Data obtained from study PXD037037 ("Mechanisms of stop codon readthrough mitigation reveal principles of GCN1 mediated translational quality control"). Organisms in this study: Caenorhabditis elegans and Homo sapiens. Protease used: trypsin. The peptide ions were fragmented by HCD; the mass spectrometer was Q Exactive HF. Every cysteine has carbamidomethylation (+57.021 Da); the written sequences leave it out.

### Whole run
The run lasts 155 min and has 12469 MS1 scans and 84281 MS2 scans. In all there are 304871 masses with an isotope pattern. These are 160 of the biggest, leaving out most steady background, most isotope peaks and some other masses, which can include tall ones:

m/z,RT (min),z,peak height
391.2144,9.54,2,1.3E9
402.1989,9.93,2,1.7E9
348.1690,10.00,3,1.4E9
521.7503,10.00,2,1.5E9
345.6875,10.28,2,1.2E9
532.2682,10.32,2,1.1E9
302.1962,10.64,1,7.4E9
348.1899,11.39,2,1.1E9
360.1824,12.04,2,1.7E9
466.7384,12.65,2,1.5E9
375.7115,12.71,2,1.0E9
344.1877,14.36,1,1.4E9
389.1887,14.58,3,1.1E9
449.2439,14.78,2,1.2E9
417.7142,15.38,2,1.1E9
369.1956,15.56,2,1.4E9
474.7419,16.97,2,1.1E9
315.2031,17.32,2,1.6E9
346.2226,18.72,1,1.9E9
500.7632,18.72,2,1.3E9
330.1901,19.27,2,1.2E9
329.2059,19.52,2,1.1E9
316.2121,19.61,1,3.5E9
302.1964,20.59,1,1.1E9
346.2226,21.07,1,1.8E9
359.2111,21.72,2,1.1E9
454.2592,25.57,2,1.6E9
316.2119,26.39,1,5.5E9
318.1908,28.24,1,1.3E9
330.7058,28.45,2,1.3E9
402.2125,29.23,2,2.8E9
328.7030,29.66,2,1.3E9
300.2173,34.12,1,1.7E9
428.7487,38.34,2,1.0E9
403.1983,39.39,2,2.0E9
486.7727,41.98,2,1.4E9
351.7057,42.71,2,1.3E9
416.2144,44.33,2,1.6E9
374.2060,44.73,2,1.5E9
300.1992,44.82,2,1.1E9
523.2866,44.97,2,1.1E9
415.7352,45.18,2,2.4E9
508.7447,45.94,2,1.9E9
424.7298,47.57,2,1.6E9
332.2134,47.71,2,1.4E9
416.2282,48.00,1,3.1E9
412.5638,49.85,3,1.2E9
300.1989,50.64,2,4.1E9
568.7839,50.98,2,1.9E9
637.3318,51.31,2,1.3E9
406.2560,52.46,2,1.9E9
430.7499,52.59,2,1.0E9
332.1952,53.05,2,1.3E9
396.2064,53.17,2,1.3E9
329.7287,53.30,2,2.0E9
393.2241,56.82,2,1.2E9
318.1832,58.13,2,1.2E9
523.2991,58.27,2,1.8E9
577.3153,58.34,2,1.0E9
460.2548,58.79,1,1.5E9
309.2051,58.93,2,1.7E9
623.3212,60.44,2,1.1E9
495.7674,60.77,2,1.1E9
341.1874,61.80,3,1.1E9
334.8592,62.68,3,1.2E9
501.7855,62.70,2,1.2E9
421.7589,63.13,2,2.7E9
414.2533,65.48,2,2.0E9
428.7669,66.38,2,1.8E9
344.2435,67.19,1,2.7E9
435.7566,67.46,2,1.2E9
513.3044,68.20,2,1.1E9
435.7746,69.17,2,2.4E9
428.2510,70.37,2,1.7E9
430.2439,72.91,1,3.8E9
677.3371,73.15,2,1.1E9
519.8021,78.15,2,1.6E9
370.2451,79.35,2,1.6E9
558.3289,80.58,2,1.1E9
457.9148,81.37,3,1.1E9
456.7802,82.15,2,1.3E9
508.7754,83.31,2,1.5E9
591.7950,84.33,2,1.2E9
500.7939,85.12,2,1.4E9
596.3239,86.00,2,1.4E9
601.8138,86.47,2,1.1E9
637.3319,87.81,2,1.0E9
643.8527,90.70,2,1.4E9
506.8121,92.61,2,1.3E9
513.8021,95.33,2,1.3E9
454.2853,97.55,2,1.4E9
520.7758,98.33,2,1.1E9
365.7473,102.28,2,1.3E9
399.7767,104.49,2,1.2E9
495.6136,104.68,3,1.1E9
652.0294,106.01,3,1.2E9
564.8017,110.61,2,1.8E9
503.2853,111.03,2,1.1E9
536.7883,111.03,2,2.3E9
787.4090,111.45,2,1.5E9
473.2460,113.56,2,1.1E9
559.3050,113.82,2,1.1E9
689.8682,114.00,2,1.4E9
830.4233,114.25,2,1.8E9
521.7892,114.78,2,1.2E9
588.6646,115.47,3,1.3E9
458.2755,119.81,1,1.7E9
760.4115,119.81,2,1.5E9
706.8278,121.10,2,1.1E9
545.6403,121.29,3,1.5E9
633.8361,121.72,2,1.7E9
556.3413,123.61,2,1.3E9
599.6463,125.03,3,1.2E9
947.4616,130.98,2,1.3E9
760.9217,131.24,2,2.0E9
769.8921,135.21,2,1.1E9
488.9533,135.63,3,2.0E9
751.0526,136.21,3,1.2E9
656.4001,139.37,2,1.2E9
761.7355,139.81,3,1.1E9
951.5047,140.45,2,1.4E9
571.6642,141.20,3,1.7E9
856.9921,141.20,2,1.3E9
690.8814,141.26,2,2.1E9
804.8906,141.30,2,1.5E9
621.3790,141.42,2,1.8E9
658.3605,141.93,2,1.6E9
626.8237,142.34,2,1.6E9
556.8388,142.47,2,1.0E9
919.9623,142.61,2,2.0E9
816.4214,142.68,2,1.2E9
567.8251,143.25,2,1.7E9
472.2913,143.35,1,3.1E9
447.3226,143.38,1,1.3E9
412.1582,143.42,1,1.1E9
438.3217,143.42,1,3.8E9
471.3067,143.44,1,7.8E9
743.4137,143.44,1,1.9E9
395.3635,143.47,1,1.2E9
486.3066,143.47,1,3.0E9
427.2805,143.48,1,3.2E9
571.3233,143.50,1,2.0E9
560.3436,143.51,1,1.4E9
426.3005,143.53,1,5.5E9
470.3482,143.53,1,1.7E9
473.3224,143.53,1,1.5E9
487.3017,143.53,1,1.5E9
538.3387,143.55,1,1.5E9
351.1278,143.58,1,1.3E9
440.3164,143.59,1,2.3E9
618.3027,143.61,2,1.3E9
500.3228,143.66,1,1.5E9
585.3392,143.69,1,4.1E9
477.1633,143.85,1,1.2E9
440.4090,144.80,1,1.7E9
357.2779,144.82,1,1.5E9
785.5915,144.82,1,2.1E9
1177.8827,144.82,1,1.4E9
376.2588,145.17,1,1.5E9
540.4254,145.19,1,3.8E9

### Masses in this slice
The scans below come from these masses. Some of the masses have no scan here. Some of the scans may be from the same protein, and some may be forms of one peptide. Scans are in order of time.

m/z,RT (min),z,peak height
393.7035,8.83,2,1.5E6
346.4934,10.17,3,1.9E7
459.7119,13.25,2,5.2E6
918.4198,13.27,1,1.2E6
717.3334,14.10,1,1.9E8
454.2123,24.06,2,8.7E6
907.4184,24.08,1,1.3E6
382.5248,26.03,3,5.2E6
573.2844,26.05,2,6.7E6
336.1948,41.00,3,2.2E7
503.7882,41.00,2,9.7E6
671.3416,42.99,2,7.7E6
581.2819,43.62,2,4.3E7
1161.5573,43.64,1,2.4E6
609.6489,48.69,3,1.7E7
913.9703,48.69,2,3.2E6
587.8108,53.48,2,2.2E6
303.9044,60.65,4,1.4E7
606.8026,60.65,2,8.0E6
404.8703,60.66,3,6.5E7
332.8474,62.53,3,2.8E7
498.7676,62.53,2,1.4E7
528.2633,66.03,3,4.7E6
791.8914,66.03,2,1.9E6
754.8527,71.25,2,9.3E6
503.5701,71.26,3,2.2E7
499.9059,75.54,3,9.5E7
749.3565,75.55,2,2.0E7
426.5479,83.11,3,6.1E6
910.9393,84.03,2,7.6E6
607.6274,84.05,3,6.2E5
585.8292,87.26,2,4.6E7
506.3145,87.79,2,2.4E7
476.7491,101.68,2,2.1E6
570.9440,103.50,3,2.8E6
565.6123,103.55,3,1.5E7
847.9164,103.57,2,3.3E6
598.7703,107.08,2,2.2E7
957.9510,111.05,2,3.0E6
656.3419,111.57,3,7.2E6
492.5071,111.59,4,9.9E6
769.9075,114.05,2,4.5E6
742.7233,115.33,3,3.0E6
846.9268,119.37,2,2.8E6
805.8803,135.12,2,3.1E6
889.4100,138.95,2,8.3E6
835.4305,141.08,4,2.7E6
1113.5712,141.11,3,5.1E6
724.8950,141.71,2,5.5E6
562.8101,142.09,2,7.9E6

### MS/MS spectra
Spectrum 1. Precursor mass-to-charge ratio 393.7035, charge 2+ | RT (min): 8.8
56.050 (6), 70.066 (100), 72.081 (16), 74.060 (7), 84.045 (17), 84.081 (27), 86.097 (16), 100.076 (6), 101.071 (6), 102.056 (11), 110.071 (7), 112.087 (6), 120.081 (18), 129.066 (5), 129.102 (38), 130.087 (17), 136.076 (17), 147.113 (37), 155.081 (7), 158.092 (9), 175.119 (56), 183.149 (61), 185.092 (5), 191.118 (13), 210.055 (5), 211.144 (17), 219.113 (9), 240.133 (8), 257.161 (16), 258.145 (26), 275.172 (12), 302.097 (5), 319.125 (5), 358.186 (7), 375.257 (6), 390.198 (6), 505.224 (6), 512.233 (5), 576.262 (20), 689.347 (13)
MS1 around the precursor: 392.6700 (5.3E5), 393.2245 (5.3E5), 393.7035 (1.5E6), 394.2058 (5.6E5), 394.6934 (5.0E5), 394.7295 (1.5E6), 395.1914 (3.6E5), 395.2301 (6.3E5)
Annotation:
y1: 147.113
y2: 275.172
y3: 390.198
y4: 505.224
y5: 576.262
y6: 689.347
b2: 211.144
b5: 512.233
y1-H2O: 129.102
y1-NH3: 130.087
y2-H2O: 257.161
y2-NH3: 258.145
a2: 183.149
internal-ADD: 302.097
Imm-P: 70.066
Imm-Q-NH3: 84.045
Imm-K-NH3: 84.081
Imm-L/I: 86.097
Imm-Q: 101.071
Candidate: PLADDQK
Conf.: very likely

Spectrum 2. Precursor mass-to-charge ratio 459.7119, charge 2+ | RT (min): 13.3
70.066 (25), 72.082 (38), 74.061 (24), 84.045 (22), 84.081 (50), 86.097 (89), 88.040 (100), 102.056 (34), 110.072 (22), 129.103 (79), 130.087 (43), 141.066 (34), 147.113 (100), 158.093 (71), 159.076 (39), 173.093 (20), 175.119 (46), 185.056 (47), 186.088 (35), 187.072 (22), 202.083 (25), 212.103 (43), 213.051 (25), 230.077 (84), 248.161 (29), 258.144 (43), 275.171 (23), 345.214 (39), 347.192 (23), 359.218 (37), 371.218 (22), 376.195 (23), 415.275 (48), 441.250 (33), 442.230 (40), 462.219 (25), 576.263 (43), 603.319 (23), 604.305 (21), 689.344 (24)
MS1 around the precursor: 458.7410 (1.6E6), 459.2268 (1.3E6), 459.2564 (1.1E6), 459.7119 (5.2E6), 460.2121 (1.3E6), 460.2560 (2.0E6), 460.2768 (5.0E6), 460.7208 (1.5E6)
Annotation:
y1: 147.113
y3: 347.192
y4: 462.219
y5: 576.263
y6: 689.344
b2: 230.077
y1-H2O: 129.103
y1-NH3: 130.087
y2-H2O: 258.144
b2-NH3: 213.051
a1: 88.040
a2: 202.083
Imm-E-H2O: 84.045
Imm-K-NH3: 84.081
Imm-L/I: 86.097
Imm-E: 102.056
Candidate: DNINDAEK
Conf.: near certain
From: ABC transporter domain-containing protein (abcf-3, Q20306)

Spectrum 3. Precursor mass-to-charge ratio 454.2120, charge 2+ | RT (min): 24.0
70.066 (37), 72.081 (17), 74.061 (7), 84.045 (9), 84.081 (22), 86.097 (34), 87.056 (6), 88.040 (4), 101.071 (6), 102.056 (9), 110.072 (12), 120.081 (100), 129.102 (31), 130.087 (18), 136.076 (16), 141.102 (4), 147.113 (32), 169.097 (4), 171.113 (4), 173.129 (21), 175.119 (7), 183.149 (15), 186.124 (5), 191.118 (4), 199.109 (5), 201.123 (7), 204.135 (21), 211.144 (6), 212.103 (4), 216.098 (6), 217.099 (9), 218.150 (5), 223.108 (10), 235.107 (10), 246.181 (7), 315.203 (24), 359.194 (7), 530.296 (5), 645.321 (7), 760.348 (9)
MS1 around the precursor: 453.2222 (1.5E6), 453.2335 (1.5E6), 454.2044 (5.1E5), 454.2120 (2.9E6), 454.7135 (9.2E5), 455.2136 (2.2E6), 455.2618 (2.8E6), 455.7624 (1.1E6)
Annotation:
y1: 147.113
y2: 218.150
y3: 315.203
y5: 530.296
y6: 645.321
y7: 760.348
y1-H2O: 129.102
y1-NH3: 130.087
y2-NH3: 201.123
a2: 235.107
internal-PA-CO: 141.102
internal-PA: 169.097
internal-NP: 212.103
internal-TN: 216.098
Imm-P: 70.066
Imm-T: 74.061
Imm-K-NH3: 84.081
Imm-N: 87.056
Imm-D: 88.040
Imm-F: 120.081
Candidate: FDDTNPAK
Conf.: near certain
From: glutamate--tRNA ligase (ears-1, Q23315)

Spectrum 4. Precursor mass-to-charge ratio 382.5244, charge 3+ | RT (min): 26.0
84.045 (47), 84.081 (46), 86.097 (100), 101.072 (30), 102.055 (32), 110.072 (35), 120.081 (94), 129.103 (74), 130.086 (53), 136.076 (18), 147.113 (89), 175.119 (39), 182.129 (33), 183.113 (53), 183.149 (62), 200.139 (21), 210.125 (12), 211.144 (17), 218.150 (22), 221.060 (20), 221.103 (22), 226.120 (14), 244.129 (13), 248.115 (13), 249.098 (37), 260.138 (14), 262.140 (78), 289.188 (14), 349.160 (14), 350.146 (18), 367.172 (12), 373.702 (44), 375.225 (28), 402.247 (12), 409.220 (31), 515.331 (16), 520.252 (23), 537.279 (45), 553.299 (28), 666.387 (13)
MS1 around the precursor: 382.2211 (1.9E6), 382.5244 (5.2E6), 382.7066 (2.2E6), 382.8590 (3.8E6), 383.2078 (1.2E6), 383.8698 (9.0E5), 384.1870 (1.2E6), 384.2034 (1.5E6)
Annotation:
y1: 147.113
y2: 262.140
y3: 375.225
b3: 367.172
y1-H2O: 129.103
y1-NH3: 130.086
y2-H2O: 244.129
b2-NH3: 249.098
b3-H2O: 349.160
b3-NH3: 350.146
a1: 101.072
Imm-E-H2O: 84.045
Imm-K-NH3: 84.081
Imm-L/I: 86.097
Imm-E: 102.055
Imm-H: 110.072
Imm-F: 120.081
Candidate: QHTQEFIDK
Conf.: near certain
From: ABC transporter domain-containing protein (abcf-3, Q20306)

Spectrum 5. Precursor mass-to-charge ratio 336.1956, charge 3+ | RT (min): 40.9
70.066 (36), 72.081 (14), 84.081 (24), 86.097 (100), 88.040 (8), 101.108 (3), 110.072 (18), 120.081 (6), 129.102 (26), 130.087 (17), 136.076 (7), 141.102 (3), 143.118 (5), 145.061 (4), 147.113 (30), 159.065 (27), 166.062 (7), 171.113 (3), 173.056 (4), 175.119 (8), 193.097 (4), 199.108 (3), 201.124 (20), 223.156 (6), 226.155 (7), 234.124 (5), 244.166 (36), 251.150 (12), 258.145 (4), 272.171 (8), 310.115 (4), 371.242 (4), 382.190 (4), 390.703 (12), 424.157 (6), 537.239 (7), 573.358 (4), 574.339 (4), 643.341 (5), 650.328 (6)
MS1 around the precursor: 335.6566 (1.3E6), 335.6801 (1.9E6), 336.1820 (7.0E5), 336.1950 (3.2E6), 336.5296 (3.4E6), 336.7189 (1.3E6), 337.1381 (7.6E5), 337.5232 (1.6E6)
Annotation:
y1: 147.113
y2: 244.166
y6: 643.341
y7++: 390.703
b6: 650.328
y1-H2O: 129.102
y1-NH3: 130.087
y2-H2O: 226.155
y7-NH3++: 382.190
internal-GD-CO: 145.061
internal-GD: 173.056
internal-LH-CO: 223.156
internal-LH: 251.150
internal-HGD: 310.115
internal-HGDN: 424.157
Imm-P: 70.066
Imm-K-NH3: 84.081
Imm-L/I: 86.097
Imm-D: 88.040
Imm-K: 101.108
Imm-H: 110.072
Candidate: LLHGDNLPK
Conf.: near certain
From: ABC transporter domain-containing protein (abcf-3, Q20306)

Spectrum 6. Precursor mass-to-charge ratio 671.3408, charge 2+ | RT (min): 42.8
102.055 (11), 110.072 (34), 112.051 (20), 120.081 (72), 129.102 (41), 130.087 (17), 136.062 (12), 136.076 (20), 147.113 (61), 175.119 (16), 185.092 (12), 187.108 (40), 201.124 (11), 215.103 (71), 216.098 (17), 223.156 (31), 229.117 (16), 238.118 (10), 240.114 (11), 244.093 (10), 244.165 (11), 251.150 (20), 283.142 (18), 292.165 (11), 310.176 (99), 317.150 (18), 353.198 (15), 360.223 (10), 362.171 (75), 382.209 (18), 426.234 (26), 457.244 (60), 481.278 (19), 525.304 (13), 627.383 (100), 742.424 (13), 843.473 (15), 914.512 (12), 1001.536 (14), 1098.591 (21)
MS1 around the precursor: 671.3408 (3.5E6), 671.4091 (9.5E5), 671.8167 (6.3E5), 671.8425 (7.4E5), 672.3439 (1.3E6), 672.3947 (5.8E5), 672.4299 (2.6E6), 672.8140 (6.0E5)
Annotation:
y1: 175.119
y7: 742.424
y8: 843.473
y9: 914.512
y10: 1001.536
y11: 1098.591
b2: 244.093
a2: 216.098
Imm-E: 102.055
Candidate: NEPSATASQAPIR
Conf.: very likely
From: ABC transporter domain-containing protein (abcf-3, Q20306)

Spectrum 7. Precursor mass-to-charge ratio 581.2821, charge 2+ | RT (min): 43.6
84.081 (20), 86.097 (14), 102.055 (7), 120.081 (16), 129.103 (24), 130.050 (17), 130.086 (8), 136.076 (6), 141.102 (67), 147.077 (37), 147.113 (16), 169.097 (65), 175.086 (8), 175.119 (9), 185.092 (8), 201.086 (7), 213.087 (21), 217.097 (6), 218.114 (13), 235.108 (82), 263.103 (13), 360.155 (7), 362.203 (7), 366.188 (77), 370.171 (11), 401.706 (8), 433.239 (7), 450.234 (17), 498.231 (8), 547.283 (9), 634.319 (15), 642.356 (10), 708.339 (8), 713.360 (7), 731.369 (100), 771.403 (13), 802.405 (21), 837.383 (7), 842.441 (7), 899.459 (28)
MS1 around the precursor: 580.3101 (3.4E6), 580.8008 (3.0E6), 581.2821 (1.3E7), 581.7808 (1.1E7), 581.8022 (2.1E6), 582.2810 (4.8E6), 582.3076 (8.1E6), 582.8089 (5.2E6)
Annotation:
y1: 147.113
y3: 362.203
y4: 433.239
y5: 547.283
y6: 634.319
y7: 731.369
y7++: 366.188
y8: 802.405
y8++: 401.706
y9: 899.459
y9++: 450.234
b2: 263.103
b3: 360.155
y1-H2O: 129.103
y1-NH3: 130.086
y7-H2O: 713.360
a2: 235.108
internal-PA-CO: 141.102
internal-PA: 169.097
internal-PS: 185.092
internal-APSN: 370.171
internal-PSNAQ: 498.231
Imm-K-NH3: 84.081
Imm-F: 120.081
Candidate: DFPAPSNAQSK
Conf.: near certain
From: glutamate--tRNA ligase (ears-1, Q23315)

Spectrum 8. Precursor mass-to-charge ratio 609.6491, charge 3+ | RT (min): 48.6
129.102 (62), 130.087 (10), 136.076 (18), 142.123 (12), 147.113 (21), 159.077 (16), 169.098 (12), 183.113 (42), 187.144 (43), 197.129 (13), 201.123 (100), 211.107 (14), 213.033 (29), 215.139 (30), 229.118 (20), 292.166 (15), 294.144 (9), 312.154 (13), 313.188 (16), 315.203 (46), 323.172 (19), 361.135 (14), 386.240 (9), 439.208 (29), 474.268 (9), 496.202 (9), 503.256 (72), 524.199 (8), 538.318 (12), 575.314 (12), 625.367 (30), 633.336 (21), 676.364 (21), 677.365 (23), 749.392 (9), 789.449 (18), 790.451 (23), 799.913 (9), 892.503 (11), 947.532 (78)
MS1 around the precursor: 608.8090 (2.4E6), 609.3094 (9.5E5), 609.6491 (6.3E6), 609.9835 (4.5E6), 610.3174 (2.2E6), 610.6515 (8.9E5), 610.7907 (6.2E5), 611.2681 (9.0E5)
Annotation:
y1: 147.113
y3: 315.203
y4: 386.240
y7: 625.367
y7++: 313.188
y11: 947.532
y11++: 474.268
y12++: 538.318
y14++: 677.365
y16++: 749.392
y17++: 799.913
b2: 229.118
y1-H2O: 129.102
y1-NH3: 130.087
b2-H2O: 211.107
b3-H2O: 312.154
a2: 201.123
internal-TG: 159.077
internal-PA: 169.098
internal-YK: 292.166
internal-PGPA: 323.172
internal-TGSD: 361.135
Imm-Y: 136.076
Candidate: EVTGSDYKPGPAPAAAPAK
Conf.: near certain
From: glutamate--tRNA ligase (ears-1, Q23315)

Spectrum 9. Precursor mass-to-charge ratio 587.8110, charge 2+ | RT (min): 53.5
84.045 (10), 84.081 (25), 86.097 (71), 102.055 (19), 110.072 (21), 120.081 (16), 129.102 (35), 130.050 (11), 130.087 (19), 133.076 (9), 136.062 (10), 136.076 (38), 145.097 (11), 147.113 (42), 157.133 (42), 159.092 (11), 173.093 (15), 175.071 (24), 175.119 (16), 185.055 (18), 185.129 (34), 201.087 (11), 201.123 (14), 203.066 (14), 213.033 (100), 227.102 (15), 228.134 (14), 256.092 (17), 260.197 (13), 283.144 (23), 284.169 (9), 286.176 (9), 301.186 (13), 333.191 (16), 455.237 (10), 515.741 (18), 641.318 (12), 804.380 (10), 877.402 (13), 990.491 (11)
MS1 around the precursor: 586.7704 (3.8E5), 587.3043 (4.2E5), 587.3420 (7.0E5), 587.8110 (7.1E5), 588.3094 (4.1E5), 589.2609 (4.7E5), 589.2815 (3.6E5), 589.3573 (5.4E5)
Annotation:
y1: 147.113
y2: 333.191
y7: 877.402
y8: 990.491
b2: 185.129
y1-H2O: 129.102
y1-NH3: 130.087
a2: 157.133
Imm-E-H2O: 84.045
Imm-K-NH3: 84.081
Imm-L/I: 86.097
Imm-E: 102.055
Imm-W: 159.092
Candidate: AIIGKDEDWK
Conf.: likely
From: glutamate--tRNA ligase (ears-1, Q23315), if the peptide is right

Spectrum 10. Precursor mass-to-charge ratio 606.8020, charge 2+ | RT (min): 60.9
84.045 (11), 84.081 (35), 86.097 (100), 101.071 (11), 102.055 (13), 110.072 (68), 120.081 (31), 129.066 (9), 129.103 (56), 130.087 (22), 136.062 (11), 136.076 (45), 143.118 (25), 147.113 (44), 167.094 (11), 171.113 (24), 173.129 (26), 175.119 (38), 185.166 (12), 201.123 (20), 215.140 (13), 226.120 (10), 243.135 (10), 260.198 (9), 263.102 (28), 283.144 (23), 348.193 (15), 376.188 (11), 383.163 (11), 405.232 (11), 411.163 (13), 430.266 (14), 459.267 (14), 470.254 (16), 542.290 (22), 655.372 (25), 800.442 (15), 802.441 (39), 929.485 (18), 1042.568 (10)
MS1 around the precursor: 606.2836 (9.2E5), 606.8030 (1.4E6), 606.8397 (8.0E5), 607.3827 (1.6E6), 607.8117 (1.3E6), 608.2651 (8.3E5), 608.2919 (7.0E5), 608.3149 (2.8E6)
Annotation:
y1: 175.119
y3: 405.232
y4: 542.290
y5: 655.372
y6: 802.441
y7++: 470.254
b4: 411.163
Imm-L/I: 86.097
Imm-H: 110.072
Imm-F: 120.081
Candidate: DTGHFLHVMR
Conf.: near certain
From: NADH dehydrogenase [ubiquinone] 1 alpha subcomplex subunit 10, mitochondrial (nuo-4, Q21233)

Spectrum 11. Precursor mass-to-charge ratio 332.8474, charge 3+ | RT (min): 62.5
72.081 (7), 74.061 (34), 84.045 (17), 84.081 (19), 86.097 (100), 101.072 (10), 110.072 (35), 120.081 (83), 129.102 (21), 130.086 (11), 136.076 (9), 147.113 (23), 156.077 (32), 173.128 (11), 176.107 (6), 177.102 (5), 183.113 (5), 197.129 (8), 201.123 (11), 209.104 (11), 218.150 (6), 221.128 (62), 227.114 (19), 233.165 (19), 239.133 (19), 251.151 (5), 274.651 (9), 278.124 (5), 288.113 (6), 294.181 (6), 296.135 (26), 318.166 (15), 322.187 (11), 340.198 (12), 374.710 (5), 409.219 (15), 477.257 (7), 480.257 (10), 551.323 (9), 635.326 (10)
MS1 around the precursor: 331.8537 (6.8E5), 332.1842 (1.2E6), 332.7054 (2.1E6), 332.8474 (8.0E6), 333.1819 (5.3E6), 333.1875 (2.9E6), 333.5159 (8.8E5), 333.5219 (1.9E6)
Annotation:
y1: 156.077
y2: 227.114
y3: 340.198
y4: 477.257
y4++: 239.133
y5++: 274.651
y6: 635.326
y6++: 318.166
y7++: 374.710
y2-H2O: 209.104
y3-H2O: 322.187
a1: 74.061
a2: 221.128
internal-LS-CO: 173.128
internal-LS-H2O: 183.113
internal-LS: 201.123
internal-HI: 251.151
internal-SAH-H2O: 278.124
internal-SAH: 296.135
internal-LSAH: 409.219
Imm-L/I: 86.097
Imm-H: 110.072
Imm-F: 120.081
Candidate: TFLSAHIAH
Conf.: near certain
From: palmitoyl-protein hydrolase (ath-1, A0A061ACY0)

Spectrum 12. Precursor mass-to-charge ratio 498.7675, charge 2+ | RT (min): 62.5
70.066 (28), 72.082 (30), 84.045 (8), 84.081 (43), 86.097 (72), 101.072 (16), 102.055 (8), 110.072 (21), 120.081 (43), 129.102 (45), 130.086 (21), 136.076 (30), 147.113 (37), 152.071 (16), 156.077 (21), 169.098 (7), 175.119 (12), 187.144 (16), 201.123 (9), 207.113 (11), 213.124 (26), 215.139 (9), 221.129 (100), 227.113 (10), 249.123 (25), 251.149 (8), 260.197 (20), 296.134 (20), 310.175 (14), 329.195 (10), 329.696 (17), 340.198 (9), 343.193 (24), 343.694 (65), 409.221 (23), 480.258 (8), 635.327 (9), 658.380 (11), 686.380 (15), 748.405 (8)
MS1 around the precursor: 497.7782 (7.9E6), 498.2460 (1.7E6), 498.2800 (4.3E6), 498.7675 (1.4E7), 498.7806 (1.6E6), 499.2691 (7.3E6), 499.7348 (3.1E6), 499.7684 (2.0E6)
The same neutral mass as scan 11, in a different charge state and at about the same time. Shared peaks include scan 11's y1, y2, y3 and y6.
Annotation:
y1: 156.077
y2: 227.113
y3: 340.198
y6: 635.327
y7: 748.405
b2: 249.123
a2: 221.129
internal-SAH: 296.134
internal-LSAH: 409.221
Imm-L/I: 86.097
Imm-H: 110.072
Imm-F: 120.081
Candidate: TFLSAHIAH
Conf.: near certain
From: palmitoyl-protein hydrolase (ath-1, A0A061ACY0)

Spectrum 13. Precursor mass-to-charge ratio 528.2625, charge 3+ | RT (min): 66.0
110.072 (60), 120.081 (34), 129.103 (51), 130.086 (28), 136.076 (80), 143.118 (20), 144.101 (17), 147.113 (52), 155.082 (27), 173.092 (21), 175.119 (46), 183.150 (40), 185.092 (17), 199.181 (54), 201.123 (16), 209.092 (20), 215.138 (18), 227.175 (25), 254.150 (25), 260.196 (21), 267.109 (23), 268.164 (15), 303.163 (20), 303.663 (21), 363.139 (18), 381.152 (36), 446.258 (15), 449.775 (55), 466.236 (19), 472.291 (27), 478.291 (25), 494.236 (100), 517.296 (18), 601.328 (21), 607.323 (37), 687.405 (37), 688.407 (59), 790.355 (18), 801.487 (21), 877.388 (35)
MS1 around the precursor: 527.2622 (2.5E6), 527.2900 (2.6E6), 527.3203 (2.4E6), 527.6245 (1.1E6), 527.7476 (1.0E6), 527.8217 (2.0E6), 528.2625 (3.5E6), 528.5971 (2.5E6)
Annotation:
y1: 147.113
y2: 260.196
y4: 446.258
y8: 790.355
y9: 877.388
b2: 267.109
b3: 381.152
b4: 494.236
b5: 607.323
y1-H2O: 129.103
y1-NH3: 130.086
b3-H2O: 363.139
Imm-H: 110.072
Candidate: HENLIVSGGDDGELK
Conf.: near certain
From: Glutamate-rich WD repeat-containing protein 1 (grwd-1, Q9N393)

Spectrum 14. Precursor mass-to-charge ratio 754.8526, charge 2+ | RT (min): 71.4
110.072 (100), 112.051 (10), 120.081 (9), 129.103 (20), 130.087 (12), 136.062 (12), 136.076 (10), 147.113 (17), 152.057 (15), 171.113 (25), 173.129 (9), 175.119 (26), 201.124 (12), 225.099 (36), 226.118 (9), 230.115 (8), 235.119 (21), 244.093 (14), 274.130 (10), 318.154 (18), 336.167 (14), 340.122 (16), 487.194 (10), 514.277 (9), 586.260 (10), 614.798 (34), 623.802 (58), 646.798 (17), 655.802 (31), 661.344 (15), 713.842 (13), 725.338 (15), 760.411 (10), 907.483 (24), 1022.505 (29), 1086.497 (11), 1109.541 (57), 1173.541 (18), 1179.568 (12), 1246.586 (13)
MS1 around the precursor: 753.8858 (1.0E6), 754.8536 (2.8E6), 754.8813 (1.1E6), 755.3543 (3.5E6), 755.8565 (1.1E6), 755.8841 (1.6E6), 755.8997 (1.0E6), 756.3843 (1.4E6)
Annotation:
y1: 175.119
y6: 725.338
y9: 1086.497
y10: 1173.541
y11++: 655.802
b3: 336.167
y5-CH4SO: 514.277
y6-CH4SO: 661.344
y7-CH4SO: 760.411
y8-CH4SO: 907.483
y9-CH4SO: 1022.505
y10-CH4SO: 1109.541
y11-CH4SO++: 623.802
y11-H2O++: 646.798
b3-H2O: 318.154
a2: 171.113
internal-HSDF: 487.194
Imm-H: 110.072
Imm-F: 120.081
Candidate: TPHSDFVFANAM[+15.9949]R
Conf.: very likely
From: NADH dehydrogenase [ubiquinone] 1 alpha subcomplex subunit 10, mitochondrial (nuo-4, Q21233)

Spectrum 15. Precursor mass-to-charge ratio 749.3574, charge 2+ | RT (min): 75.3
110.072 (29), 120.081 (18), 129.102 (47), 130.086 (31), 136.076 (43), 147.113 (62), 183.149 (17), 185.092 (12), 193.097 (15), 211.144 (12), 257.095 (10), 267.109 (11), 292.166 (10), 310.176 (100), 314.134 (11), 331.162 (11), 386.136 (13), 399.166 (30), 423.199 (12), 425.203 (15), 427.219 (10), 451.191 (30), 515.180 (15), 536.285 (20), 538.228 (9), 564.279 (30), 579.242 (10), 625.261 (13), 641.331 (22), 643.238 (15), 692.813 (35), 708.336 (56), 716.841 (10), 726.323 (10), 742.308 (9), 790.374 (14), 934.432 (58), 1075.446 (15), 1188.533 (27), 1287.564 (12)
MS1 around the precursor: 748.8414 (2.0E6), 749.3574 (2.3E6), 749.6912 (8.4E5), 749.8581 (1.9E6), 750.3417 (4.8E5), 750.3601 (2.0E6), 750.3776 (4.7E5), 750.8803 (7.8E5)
Annotation:
y1: 147.113
y2: 310.176
y3: 425.203
y5: 708.336
y7: 934.432
y10: 1287.564
y11++: 692.813
b2: 211.144
b4: 427.219
b5: 564.279
b7: 790.374
b10: 1188.533
y1-H2O: 129.102
y1-NH3: 130.086
y2-H2O: 292.166
a2: 183.149
a5: 536.285
internal-PS: 185.092
internal-EH: 267.109
internal-PSE: 314.134
internal-PWD: 399.166
internal-PSEH: 451.191
internal-PEPWD: 625.261
Imm-H: 110.072
Imm-Y: 136.076
Candidate: LPSEHPEPWDYK
Conf.: near certain
From: NADH dehydrogenase [ubiquinone] 1 alpha subcomplex subunit 10, mitochondrial (nuo-4, Q21233)

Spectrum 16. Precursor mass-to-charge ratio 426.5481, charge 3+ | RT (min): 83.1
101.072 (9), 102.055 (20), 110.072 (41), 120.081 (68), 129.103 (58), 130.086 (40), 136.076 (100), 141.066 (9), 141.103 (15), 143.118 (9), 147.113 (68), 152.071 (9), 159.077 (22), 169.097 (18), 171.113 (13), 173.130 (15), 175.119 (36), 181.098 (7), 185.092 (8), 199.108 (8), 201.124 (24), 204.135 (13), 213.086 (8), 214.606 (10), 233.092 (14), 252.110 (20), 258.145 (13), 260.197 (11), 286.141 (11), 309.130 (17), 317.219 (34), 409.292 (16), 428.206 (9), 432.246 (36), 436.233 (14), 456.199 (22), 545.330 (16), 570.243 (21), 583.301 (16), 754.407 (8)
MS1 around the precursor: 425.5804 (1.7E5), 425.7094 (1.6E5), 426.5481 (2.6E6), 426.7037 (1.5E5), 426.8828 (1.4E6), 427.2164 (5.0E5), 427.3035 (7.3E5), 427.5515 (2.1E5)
Annotation:
y1: 147.113
y2: 260.197
y3: 317.219
y4: 432.246
y5: 545.330
b2: 252.110
b3: 309.130
b4: 456.199
b5: 570.243
y1-H2O: 129.103
y1-NH3: 130.086
a4: 428.206
internal-GL-CO: 143.118
internal-GL: 171.113
internal-IDG: 286.141
Imm-H: 110.072
Imm-F: 120.081
Imm-Y: 136.076
Candidate: HNGFNYIDGLK
Conf.: near certain
From: NADH dehydrogenase [ubiquinone] 1 alpha subcomplex subunit 10, mitochondrial (nuo-4, Q21233)

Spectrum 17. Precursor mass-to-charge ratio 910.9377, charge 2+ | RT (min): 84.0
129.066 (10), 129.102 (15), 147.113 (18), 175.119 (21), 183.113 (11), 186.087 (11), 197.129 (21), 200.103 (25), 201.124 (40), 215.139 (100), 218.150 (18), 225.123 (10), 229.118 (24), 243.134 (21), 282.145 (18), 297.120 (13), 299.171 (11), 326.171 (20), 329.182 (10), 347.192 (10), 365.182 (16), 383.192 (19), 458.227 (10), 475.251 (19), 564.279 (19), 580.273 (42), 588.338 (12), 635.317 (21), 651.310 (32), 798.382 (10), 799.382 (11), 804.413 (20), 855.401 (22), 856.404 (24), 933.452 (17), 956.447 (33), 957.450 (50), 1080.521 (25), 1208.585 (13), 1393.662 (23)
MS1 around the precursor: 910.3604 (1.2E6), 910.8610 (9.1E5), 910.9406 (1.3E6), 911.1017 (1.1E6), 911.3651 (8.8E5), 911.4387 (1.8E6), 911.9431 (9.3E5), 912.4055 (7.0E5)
Annotation:
y1: 147.113
y2: 218.150
y3: 347.192
y4: 475.251
y5: 588.338
y7: 804.413
y8: 933.452
y9: 1080.521
y10: 1208.585
y12: 1393.662
b2: 229.118
y1-H2O: 129.102
y3-H2O: 329.182
y4-NH3: 458.227
b3-H2O: 282.145
a2: 201.124
internal-VAQ: 299.171
Candidate: EVAQGQQFESEIQEAK
Conf.: near certain
From: Adenylate kinase isoenzyme 1 (F38B2.4, Q20140)

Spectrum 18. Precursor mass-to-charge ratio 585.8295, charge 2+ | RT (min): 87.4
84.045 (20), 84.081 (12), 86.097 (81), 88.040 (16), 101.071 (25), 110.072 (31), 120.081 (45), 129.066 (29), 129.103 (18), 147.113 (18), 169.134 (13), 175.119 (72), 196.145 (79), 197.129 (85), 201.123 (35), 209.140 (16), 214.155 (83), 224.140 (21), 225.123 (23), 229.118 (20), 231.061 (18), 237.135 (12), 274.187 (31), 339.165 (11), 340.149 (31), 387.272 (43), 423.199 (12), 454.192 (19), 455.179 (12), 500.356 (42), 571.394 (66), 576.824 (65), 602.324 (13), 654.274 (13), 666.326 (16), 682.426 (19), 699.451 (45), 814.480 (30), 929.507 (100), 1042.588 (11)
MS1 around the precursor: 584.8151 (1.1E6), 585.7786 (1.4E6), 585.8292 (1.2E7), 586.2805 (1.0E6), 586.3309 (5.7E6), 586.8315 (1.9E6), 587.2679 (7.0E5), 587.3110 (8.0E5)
Annotation:
y1: 175.119
y2: 274.187
y3: 387.272
y4: 500.356
y5: 571.394
y6: 699.451
y7: 814.480
y8: 929.507
y9: 1042.588
y6-NH3: 682.426
b2-H2O: 224.140
b2-NH3: 225.123
b3-H2O: 339.165
b3-NH3: 340.149
b4-H2O: 454.192
b4-NH3: 455.179
b6-NH3: 654.274
a1: 101.071
a2: 214.155
parent-H2O++: 576.824
internal-ID-CO: 201.123
internal-ID: 229.118
internal-DD: 231.061
Imm-Q-NH3: 84.045
Imm-L/I: 86.097
Imm-D: 88.040
Candidate: QIDDQALLVR
Conf.: near certain
From: glutamate--tRNA ligase (ears-1, Q23315)

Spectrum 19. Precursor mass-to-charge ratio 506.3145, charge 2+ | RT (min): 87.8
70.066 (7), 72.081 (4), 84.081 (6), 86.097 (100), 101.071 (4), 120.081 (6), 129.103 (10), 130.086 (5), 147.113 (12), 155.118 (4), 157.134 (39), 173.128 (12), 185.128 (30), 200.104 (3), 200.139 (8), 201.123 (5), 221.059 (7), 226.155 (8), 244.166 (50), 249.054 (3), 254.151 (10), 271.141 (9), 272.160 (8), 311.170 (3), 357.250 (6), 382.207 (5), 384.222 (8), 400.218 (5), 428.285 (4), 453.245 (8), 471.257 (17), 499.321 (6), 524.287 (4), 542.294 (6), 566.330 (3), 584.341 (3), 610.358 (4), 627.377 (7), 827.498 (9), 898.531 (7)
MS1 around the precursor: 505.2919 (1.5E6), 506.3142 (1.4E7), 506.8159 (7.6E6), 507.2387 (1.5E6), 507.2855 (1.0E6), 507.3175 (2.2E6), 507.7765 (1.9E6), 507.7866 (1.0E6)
Annotation:
y1: 147.113
y3: 357.250
y4: 428.285
b4: 471.257
b5: 584.341
y1-H2O: 129.103
y1-NH3: 130.086
b4-H2O: 453.245
b5-H2O: 566.330
Imm-P: 70.066
Imm-K-NH3: 84.081
Imm-L/I: 86.097
Candidate: KNIN[+0.9840]LAPLK
Conf.: toss-up
Could also be: KN[+0.9840]INLAPLK (toss-up)
The peaks do not settle the modification site.
From: Adenylate kinase isoenzyme 1 (F38B2.4, Q20140)

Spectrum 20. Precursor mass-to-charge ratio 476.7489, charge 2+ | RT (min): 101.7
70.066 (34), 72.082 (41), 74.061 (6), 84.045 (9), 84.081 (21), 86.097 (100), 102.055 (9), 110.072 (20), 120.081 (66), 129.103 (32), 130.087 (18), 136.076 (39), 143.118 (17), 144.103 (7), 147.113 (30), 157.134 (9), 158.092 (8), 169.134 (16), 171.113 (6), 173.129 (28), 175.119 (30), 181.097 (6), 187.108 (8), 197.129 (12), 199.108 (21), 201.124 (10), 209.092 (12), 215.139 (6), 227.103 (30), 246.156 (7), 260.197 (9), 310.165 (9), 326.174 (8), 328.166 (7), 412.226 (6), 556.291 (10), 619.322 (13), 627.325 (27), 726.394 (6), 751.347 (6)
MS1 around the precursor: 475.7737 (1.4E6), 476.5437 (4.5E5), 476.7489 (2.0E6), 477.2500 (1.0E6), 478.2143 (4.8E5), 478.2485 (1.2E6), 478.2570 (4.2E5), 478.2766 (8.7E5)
Annotation:
y1: 175.119
y2: 246.156
y5: 619.322
y5++: 310.165
b2: 187.108
y1-NH3: 158.092
Imm-P: 70.066
Imm-V: 72.082
Imm-E-H2O: 84.045
Imm-E: 102.055
Imm-F: 120.081
Candidate: VSFPFEAR
Conf.: very likely
From: KH domain-containing protein hrpk-2 (hrpk-2, P34307)

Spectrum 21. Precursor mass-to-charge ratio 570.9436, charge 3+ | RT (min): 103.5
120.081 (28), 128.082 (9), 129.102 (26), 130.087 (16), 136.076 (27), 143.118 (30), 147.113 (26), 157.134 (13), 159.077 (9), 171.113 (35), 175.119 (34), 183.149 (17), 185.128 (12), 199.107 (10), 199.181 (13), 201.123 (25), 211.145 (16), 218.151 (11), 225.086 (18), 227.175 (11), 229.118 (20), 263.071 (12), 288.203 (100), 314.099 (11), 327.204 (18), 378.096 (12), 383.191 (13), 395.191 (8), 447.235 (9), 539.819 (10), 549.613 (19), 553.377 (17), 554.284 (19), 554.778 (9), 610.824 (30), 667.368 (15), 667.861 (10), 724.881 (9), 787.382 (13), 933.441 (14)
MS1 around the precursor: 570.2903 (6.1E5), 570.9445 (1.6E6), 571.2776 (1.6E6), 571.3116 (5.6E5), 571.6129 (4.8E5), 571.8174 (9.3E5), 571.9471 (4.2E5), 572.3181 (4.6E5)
Annotation:
y1: 175.119
y2: 288.203
y7++: 447.235
y9++: 554.284
y10++: 610.824
y11++: 667.368
y12++: 724.881
b2: 263.071
b3: 378.096
b3-CH4SO: 314.099
parent-CH4SO+++: 549.613
Imm-Y: 136.076
Candidate: M[+15.9949]DDILVDRYGNDLR
Conf.: near certain
From: NADH dehydrogenase [ubiquinone] 1 alpha subcomplex subunit 10, mitochondrial (nuo-4, Q21233)

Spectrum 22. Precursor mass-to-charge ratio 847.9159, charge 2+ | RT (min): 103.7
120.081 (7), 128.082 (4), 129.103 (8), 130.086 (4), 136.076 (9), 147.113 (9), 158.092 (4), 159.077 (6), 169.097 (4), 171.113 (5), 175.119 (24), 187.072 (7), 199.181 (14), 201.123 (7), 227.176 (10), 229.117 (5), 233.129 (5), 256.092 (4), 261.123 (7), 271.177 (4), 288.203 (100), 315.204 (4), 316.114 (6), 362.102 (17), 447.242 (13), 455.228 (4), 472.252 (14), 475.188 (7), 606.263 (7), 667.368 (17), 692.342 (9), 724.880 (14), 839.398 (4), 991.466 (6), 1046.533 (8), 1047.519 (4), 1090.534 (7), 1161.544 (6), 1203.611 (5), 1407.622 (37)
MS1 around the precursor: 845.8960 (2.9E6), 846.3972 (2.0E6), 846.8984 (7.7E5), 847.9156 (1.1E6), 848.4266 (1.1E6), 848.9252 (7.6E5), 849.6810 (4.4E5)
Relative to scan 21, this peptide measures about 15.99 Da lighter. The peaks in common include scan 21's y1, y2, y11++ and y12++. Shifted by that mass: scan 21's b3 to 362.102.
Annotation:
y1: 175.119
y2: 288.203
y11++: 667.368
y12++: 724.880
b3: 362.102
b4: 475.188
b12: 1407.622
y1-NH3: 158.092
y2-NH3: 271.177
y8-NH3: 991.466
y9-NH3: 1090.534
y10-NH3: 1203.611
parent-NH3++: 839.398
internal-IL-CO: 199.181
internal-DI-CO: 201.123
internal-IL: 227.176
internal-DI: 229.117
Imm-Y: 136.076
Candidate: MDDILVDRYGNDLR
Conf.: very likely
From: NADH dehydrogenase [ubiquinone] 1 alpha subcomplex subunit 10, mitochondrial (nuo-4, Q21233)

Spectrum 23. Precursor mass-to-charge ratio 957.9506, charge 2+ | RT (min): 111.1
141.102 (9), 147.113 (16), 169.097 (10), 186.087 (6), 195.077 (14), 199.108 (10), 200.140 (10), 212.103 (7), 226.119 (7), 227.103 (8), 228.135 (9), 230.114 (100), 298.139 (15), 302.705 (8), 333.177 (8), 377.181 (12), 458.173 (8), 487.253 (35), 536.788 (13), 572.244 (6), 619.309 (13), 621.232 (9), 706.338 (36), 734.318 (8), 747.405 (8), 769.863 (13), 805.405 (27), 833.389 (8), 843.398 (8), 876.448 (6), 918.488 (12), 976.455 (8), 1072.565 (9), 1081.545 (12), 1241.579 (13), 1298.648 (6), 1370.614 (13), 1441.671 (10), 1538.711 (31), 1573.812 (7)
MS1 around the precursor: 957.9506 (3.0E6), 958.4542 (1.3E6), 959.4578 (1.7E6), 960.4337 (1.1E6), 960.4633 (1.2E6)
Annotation:
y1: 147.113
y3: 333.177
y6: 619.309
y7: 706.338
y8: 805.405
y9: 918.488
y10: 1081.545
y11: 1241.579
y12: 1370.614
y13: 1441.671
y14: 1538.711
y14++: 769.863
y15++: 843.398
b2: 230.114
b3: 377.181
b2-H2O: 212.103
internal-PA-CO: 141.102
internal-PA: 169.097
internal-PAE: 298.139
internal-PAEC: 458.173
internal-PAECY: 621.232
internal-PAECYI: 734.318
Candidate: TQFPAECYIVSGTQADK
Conf.: near certain
From: Glutamate-rich WD repeat-containing protein 1 (grwd-1, Q9N393)

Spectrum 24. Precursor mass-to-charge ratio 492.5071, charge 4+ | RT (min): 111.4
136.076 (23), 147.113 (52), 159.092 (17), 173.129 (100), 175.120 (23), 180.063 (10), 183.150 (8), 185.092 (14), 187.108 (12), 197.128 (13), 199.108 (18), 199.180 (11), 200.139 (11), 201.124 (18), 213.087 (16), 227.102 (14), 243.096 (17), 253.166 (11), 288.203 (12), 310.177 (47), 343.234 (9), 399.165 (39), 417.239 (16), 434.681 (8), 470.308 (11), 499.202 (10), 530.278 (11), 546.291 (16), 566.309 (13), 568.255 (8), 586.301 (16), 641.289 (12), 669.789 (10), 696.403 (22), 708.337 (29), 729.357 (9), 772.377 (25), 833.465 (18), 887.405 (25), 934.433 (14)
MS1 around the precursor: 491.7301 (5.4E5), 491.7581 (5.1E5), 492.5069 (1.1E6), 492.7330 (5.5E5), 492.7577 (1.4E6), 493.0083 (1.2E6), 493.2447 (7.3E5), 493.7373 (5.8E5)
Relative to scan 15, the neutral mass is about 469.30 Da heavier. The peaks in common include scan 15's y1, y2, y5 and y7.
Annotation:
y1: 147.113
y2: 310.177
y5: 708.337
y7: 934.433
b2: 201.124
b4: 470.308
a2: 173.129
internal-PS: 185.092
internal-PE-CO: 199.108
internal-PE: 227.102
internal-PWD: 399.165
Imm-Y: 136.076
Imm-W: 159.092
Candidate: SLLRLPSEHPEPWDYK
Conf.: very likely
From: NADH dehydrogenase [ubiquinone] 1 alpha subcomplex subunit 10, mitochondrial (nuo-4, Q21233)

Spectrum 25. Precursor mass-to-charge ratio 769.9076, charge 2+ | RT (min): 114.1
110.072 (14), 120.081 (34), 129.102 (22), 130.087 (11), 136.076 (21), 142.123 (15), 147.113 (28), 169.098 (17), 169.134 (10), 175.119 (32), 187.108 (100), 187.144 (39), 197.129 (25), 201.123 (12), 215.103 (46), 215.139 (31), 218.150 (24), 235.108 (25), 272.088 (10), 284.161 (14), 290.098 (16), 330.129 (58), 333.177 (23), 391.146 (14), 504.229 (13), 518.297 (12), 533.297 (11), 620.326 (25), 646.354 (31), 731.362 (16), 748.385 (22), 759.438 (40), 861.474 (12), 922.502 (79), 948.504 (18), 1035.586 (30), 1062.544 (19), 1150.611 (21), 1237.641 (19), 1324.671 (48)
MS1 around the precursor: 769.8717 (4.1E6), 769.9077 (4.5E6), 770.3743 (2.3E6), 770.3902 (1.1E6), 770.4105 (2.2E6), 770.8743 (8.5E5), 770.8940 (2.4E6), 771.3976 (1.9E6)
Annotation:
y1: 175.119
y4: 518.297
y5: 646.354
y6: 759.438
y7: 922.502
y8: 1035.586
y9: 1150.611
y10: 1237.641
y11: 1324.671
b2: 215.139
b5: 504.229
b2-H2O: 197.129
b3-H2O: 284.161
a2: 187.144
internal-SSD-H2O: 272.088
internal-SSD: 290.098
internal-TSSD: 391.146
Imm-Y: 136.076
Candidate: LTSSDIYIQEITR
Conf.: near certain
From: Protein tost-1 (tost-1, Q18490)
Probable second peptide in the scan: DVDFNSIQSSIDAK/2 at m/z 769.87, with y1 147.113, b2 215.103, y2 218.150, b3 330.129, y3 333.177, y5 533.297, y6 620.326, y7 748.385, y8 861.474, y9 948.504, y10 1062.544

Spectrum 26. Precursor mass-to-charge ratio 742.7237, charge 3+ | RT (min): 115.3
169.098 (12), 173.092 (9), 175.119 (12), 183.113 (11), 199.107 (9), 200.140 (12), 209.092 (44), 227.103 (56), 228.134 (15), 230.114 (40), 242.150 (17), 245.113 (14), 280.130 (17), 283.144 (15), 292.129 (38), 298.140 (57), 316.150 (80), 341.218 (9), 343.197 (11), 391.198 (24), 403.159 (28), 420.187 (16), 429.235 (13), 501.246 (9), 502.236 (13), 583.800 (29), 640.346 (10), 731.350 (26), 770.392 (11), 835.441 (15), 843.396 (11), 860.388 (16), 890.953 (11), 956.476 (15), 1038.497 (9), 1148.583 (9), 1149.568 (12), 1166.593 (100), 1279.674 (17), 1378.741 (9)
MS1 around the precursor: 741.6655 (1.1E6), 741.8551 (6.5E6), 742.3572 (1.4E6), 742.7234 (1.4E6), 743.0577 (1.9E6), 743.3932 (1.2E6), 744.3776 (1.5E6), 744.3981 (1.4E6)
Annotation:
y6: 770.392
y10: 1166.593
y10++: 583.800
y11: 1279.674
y11++: 640.346
y12: 1378.741
y14++: 835.441
b2: 245.113
b3: 316.150
b4: 429.235
y10-H2O: 1148.583
y10-NH3: 1149.568
y15-NH3++: 890.953
b2-H2O: 227.103
b3-H2O: 298.140
internal-TA: 173.092
internal-QV-CO: 200.140
internal-QV: 228.134
internal-IQ: 242.150
internal-QY: 292.129
internal-QVI: 341.218
internal-YQV: 391.198
internal-QYQ: 420.187
Candidate: [+42.0106]-TTAIQYQVIPLADREHSNK
Conf.: very likely
From: Protein tost-1 (tost-1, Q18490)

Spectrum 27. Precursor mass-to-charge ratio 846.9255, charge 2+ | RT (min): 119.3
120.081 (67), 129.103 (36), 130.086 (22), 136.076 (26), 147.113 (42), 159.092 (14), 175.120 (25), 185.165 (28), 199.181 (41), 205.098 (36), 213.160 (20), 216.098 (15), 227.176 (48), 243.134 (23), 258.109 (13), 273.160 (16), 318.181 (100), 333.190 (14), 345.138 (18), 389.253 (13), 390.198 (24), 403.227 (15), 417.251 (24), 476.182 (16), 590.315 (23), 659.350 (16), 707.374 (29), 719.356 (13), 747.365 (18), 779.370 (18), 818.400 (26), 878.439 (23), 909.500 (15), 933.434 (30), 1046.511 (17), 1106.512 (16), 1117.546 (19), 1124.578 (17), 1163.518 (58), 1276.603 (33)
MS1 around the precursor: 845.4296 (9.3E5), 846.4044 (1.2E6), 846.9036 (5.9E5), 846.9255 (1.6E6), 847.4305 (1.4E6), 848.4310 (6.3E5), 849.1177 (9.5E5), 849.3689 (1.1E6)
Annotation:
y1: 147.113
y4: 390.198
y6: 590.315
y7: 719.356
y12: 1163.518
y13: 1276.603
b2: 205.098
b3: 318.181
b4: 417.251
y1-H2O: 129.103
y1-NH3: 130.086
a4: 389.253
internal-IV-CO: 185.165
internal-IV: 213.160
Imm-F: 120.081
Candidate: GFIVLGSNADESLGGEK
Conf.: near certain
From: Oxidation resistance protein 1 (lmd-3, H2L003)
Probable second peptide in the scan: MSQEVAIDALGDEWK/2 at m/z 846.40, with y2 333.190, b4 476.182, y6 747.365, y7 818.400, y8 933.434, y9 1046.511, y10 1117.546

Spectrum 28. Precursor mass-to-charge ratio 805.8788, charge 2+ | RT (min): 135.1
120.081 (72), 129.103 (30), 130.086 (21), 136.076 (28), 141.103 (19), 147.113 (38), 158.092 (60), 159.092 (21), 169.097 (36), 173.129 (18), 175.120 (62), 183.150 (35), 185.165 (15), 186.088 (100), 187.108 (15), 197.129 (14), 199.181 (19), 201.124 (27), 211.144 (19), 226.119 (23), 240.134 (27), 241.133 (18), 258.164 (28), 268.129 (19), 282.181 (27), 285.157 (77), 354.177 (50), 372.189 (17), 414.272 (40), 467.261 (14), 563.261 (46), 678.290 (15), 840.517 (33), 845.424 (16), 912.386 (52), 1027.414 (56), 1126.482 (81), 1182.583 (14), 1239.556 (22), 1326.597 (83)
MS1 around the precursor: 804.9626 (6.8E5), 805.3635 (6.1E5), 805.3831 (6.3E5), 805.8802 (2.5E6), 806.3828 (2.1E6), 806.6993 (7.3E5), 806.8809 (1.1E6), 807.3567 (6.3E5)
Annotation:
y1: 175.120
y4: 563.261
y5: 678.290
y7: 912.386
y8: 1027.414
y9: 1126.482
y10: 1239.556
y11: 1326.597
b2: 186.088
b3: 285.157
b4: 372.189
b3-NH3: 268.129
b4-H2O: 354.177
b5-H2O: 467.261
a2: 158.092
internal-VS-H2O: 169.097
internal-SI-CO: 173.129
internal-VS: 187.108
internal-SI: 201.124
Imm-F: 120.081
Candidate: NAVSIVDSFDICDR
Conf.: near certain
From: Probable acyl-coenzyme A oxidase acox-1.5 (acox-1.5, P34355)

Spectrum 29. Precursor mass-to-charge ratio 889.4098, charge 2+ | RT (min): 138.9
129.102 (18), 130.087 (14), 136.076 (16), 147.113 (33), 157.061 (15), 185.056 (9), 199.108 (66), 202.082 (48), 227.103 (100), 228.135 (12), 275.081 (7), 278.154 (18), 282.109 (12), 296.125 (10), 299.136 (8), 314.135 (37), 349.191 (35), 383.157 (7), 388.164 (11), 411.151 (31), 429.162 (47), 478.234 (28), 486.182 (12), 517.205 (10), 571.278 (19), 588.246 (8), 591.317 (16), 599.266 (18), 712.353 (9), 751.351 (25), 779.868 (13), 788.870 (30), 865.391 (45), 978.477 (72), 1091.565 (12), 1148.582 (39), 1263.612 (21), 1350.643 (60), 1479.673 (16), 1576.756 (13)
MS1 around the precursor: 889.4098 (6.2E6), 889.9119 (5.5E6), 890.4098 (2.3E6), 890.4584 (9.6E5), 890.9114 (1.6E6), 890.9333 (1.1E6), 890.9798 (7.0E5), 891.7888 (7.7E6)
Annotation:
y1: 147.113
y2: 278.154
y3: 349.191
y4: 478.234
y5: 591.317
y6: 751.351
y7: 865.391
y8: 978.477
y9: 1091.565
y10: 1148.582
y11: 1263.612
y12: 1350.643
y13: 1479.673
y14++: 788.870
b2: 202.082
b3: 299.136
y1-H2O: 129.102
y1-NH3: 130.087
y14-H2O++: 779.868
b2-NH3: 185.056
b3-NH3: 282.109
b4-NH3: 411.151
internal-PE-CO: 199.108
internal-PE: 227.103
internal-LN: 228.135
internal-NC: 275.081
internal-PES-H2O: 296.125
internal-PES: 314.135
internal-LNC: 388.164
internal-PESD: 429.162
internal-PESDG: 486.182
internal-NCLE: 517.205
internal-PESDGI: 599.266
Candidate: SNPESDGILNCLEAMK
Conf.: near certain
From: ER membrane protein complex subunit 2 (emc-2, O76630)

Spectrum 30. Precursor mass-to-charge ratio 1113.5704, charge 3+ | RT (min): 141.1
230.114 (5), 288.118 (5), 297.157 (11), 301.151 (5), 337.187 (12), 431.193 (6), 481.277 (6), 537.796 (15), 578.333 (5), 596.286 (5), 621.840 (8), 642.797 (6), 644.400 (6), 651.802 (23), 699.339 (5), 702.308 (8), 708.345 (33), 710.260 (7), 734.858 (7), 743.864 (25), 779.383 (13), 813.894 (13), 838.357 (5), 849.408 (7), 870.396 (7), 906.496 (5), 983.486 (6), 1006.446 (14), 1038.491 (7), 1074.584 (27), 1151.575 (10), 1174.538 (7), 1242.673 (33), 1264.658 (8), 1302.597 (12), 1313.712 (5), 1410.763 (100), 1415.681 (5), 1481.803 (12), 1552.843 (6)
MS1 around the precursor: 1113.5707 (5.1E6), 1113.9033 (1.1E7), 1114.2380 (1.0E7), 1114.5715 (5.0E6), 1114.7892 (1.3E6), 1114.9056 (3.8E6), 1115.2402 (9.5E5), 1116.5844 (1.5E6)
Annotation:
y6: 644.400
y8: 906.496
y10: 1074.584
y10++: 537.796
y12: 1242.673
y12++: 621.840
y13: 1313.712
y14: 1410.763
y15: 1481.803
y16: 1552.843
b3: 288.118
b7: 710.260
b8: 838.357
b10: 1006.446
b12: 1174.538
b13: 1302.597
b13++: 651.802
b14: 1415.681
b14++: 708.345
b15++: 743.864
b16++: 779.383
b13-H2O++: 642.797
b14-H2O++: 699.339
b15-H2O++: 734.858
b17-H2O++: 813.894
b18-H2O++: 849.408
internal-ATG: 230.114
internal-PAQ: 297.157
internal-AASA: 301.151
internal-PAPA: 337.187
internal-PAFD: 431.193
internal-PAQLA: 481.277
internal-PAPAQL: 578.333
Candidate: DATGSDYKPAPAQLAASAAAAPAPAPAFDEAALLK
Conf.: near certain
From: glutamate--tRNA ligase (ears-1, Q23315)

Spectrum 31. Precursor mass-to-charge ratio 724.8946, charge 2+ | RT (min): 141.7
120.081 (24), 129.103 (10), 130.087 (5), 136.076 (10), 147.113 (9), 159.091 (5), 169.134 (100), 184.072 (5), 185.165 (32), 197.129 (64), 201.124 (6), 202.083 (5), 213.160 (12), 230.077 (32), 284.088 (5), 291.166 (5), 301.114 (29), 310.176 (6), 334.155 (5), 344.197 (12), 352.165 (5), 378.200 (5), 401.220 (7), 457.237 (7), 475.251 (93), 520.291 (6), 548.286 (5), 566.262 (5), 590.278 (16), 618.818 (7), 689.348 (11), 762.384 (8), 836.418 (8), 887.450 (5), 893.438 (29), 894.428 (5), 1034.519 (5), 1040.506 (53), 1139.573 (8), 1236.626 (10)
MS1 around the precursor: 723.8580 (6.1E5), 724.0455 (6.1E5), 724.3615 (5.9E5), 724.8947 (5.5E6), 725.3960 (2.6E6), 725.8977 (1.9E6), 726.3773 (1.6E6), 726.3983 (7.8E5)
Annotation:
y1: 147.113
y3: 291.166
y4: 378.200
y5: 475.251
y6: 590.278
y7: 689.348
y8: 836.418
y9: 893.438
y10: 1040.506
y11: 1139.573
y12: 1236.626
y12++: 618.818
b2: 213.160
y1-H2O: 129.103
y1-NH3: 130.087
y5-H2O: 457.237
a2: 185.165
internal-VP-CO: 169.134
internal-VP: 197.129
internal-PVF: 344.197
internal-FGF: 352.165
internal-PVFG: 401.220
internal-PVFGF: 548.286
Imm-F: 120.081
Candidate: IVPVFGFVDPSGSK
Conf.: near certain
From: Sperm-specific class P protein 16 (ssp-16, P91499)

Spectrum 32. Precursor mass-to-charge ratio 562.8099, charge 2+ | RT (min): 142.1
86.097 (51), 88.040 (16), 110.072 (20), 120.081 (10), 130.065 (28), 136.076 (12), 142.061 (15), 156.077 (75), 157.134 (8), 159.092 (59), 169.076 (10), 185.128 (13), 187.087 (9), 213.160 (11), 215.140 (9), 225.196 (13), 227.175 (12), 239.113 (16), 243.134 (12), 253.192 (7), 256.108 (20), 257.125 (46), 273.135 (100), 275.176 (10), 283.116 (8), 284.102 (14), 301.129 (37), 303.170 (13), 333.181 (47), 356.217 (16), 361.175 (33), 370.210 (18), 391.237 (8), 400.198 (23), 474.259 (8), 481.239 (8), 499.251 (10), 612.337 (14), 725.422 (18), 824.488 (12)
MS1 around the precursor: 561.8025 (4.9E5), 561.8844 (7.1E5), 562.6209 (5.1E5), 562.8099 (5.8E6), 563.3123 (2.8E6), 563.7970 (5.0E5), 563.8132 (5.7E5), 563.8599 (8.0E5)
Annotation:
y1: 156.077
y2: 257.125
y3: 370.210
y4: 499.251
y5: 612.337
y6: 725.422
y7: 824.488
b2: 301.129
b3: 400.198
y2-H2O: 239.113
y4-H2O: 481.239
b2-H2O: 283.116
b2-NH3: 284.102
a2: 273.135
internal-VL: 213.160
internal-LT: 215.140
internal-LL: 227.175
internal-LE: 243.134
internal-LLE: 356.217
Imm-L/I: 86.097
Imm-H: 110.072
Imm-W: 159.092
Candidate: NWVLLELTH
Conf.: near certain
From: Phosphoethanolamine N-methyltransferase 1 (pmt-1, Q23552)

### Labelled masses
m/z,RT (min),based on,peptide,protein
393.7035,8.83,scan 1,PLADDQK,-
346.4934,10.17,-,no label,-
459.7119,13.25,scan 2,DNINDAEK,abcf-3
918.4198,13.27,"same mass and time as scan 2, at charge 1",DNINDAEK,abcf-3
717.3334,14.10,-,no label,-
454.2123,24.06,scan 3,FDDTNPAK,ears-1
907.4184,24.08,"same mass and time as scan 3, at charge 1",FDDTNPAK,ears-1
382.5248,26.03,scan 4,QHTQEFIDK,abcf-3
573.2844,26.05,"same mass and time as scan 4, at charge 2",QHTQEFIDK,abcf-3
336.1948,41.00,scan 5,LLHGDNLPK,abcf-3
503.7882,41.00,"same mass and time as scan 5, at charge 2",LLHGDNLPK,abcf-3
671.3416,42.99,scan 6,NEPSATASQAPIR,abcf-3
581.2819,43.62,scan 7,DFPAPSNAQSK,ears-1
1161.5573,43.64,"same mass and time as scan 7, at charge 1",DFPAPSNAQSK,ears-1
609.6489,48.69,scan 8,EVTGSDYKPGPAPAAAPAK,ears-1
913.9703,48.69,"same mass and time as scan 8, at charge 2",EVTGSDYKPGPAPAAAPAK,ears-1
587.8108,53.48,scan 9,AIIGKDEDWK (uncertain),"ears-1, if the peptide is right"
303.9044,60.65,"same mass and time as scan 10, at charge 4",DTGHFLHVMR,nuo-4
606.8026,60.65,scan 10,DTGHFLHVMR,nuo-4
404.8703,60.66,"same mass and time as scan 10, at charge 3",DTGHFLHVMR,nuo-4
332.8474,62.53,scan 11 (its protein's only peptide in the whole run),TFLSAHIAH,ath-1 (rests on one peptide)
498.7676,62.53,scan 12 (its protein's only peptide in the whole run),TFLSAHIAH,ath-1 (rests on one peptide)
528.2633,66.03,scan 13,HENLIVSGGDDGELK,grwd-1
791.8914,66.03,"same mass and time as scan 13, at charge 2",HENLIVSGGDDGELK,grwd-1
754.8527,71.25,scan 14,TPHSDFVFANAM[+15.9949]R,nuo-4
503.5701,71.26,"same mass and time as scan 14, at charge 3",TPHSDFVFANAM[+15.9949]R,nuo-4
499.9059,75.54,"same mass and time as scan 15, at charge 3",LPSEHPEPWDYK,nuo-4
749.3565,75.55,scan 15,LPSEHPEPWDYK,nuo-4
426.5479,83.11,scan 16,HNGFNYIDGLK,nuo-4
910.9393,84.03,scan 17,EVAQGQQFESEIQEAK,F38B2.4
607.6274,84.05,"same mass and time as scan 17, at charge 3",EVAQGQQFESEIQEAK,F38B2.4
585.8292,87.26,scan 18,QIDDQALLVR,ears-1
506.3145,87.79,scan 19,KNIN[+0.9840]LAPLK (site uncertain),F38B2.4
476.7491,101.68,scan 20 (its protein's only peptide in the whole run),VSFPFEAR,hrpk-2 (rests on one peptide)
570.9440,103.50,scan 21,M[+15.9949]DDILVDRYGNDLR,nuo-4
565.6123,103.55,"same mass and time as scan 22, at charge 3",MDDILVDRYGNDLR,nuo-4
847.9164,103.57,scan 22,MDDILVDRYGNDLR,nuo-4
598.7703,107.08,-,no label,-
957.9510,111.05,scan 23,TQFPAECYIVSGTQADK,grwd-1
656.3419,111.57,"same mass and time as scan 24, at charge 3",SLLRLPSEHPEPWDYK,nuo-4
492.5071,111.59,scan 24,SLLRLPSEHPEPWDYK,nuo-4
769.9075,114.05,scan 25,LTSSDIYIQEITR,tost-1
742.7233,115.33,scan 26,[+42.0106]-TTAIQYQVIPLADREHSNK,tost-1
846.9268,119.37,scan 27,GFIVLGSNADESLGGEK,lmd-3
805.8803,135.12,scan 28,NAVSIVDSFDICDR,acox-1.5
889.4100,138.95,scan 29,SNPESDGILNCLEAMK,emc-2
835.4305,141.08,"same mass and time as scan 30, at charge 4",DATGSDYKPAPAQLAASAAAAPAPAPAFDEAALLK,ears-1
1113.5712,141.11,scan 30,DATGSDYKPAPAQLAASAAAAPAPAPAFDEAALLK,ears-1
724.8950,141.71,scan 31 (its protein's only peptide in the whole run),IVPVFGFVDPSGSK,ssp-16 (rests on one peptide)
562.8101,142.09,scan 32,NWVLLELTH,pmt-1

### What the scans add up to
- Scans 2, 4, 5 and 6: 4 peptides of ABC transporter domain-containing protein (abcf-3, Q20306). These scans cover residues 73-81, 155-167, 279-286 and 440-448 of its 712 residues.
- Scans 3, 7, 8, 18 and 30: 5 peptides of glutamate--tRNA ligase (ears-1, Q23315). These scans cover residues 232-239, 985-1003, 1020-1029, 1057-1091 and 1134-1144 of its 1149 residues. Scan 9 may belong here too.
- Scans 10, 14, 15, 16, 21, 22 and 24: 6 peptides of NADH dehydrogenase [ubiquinone] 1 alpha subcomplex subunit 10, mitochondrial (nuo-4, Q21233). These scans cover residues 35-61, 106-119, 180-192 and 355-364 of its 436 residues.
- Scans 13 and 23: 2 peptides of Glutamate-rich WD repeat-containing protein 1 (grwd-1, Q9N393). These scans cover residues 91-107 and 333-347 of its 453 residues.
- Scans 17 and 19: 2 peptides of Adenylate kinase isoenzyme 1 (F38B2.4, Q20140). These scans cover residues 8-16 and 111-126 of its 210 residues.
- Scans 25 and 26: 2 peptides of Protein tost-1 (tost-1, Q18490). These scans cover residues 2-20 and 124-136 of its 142 residues.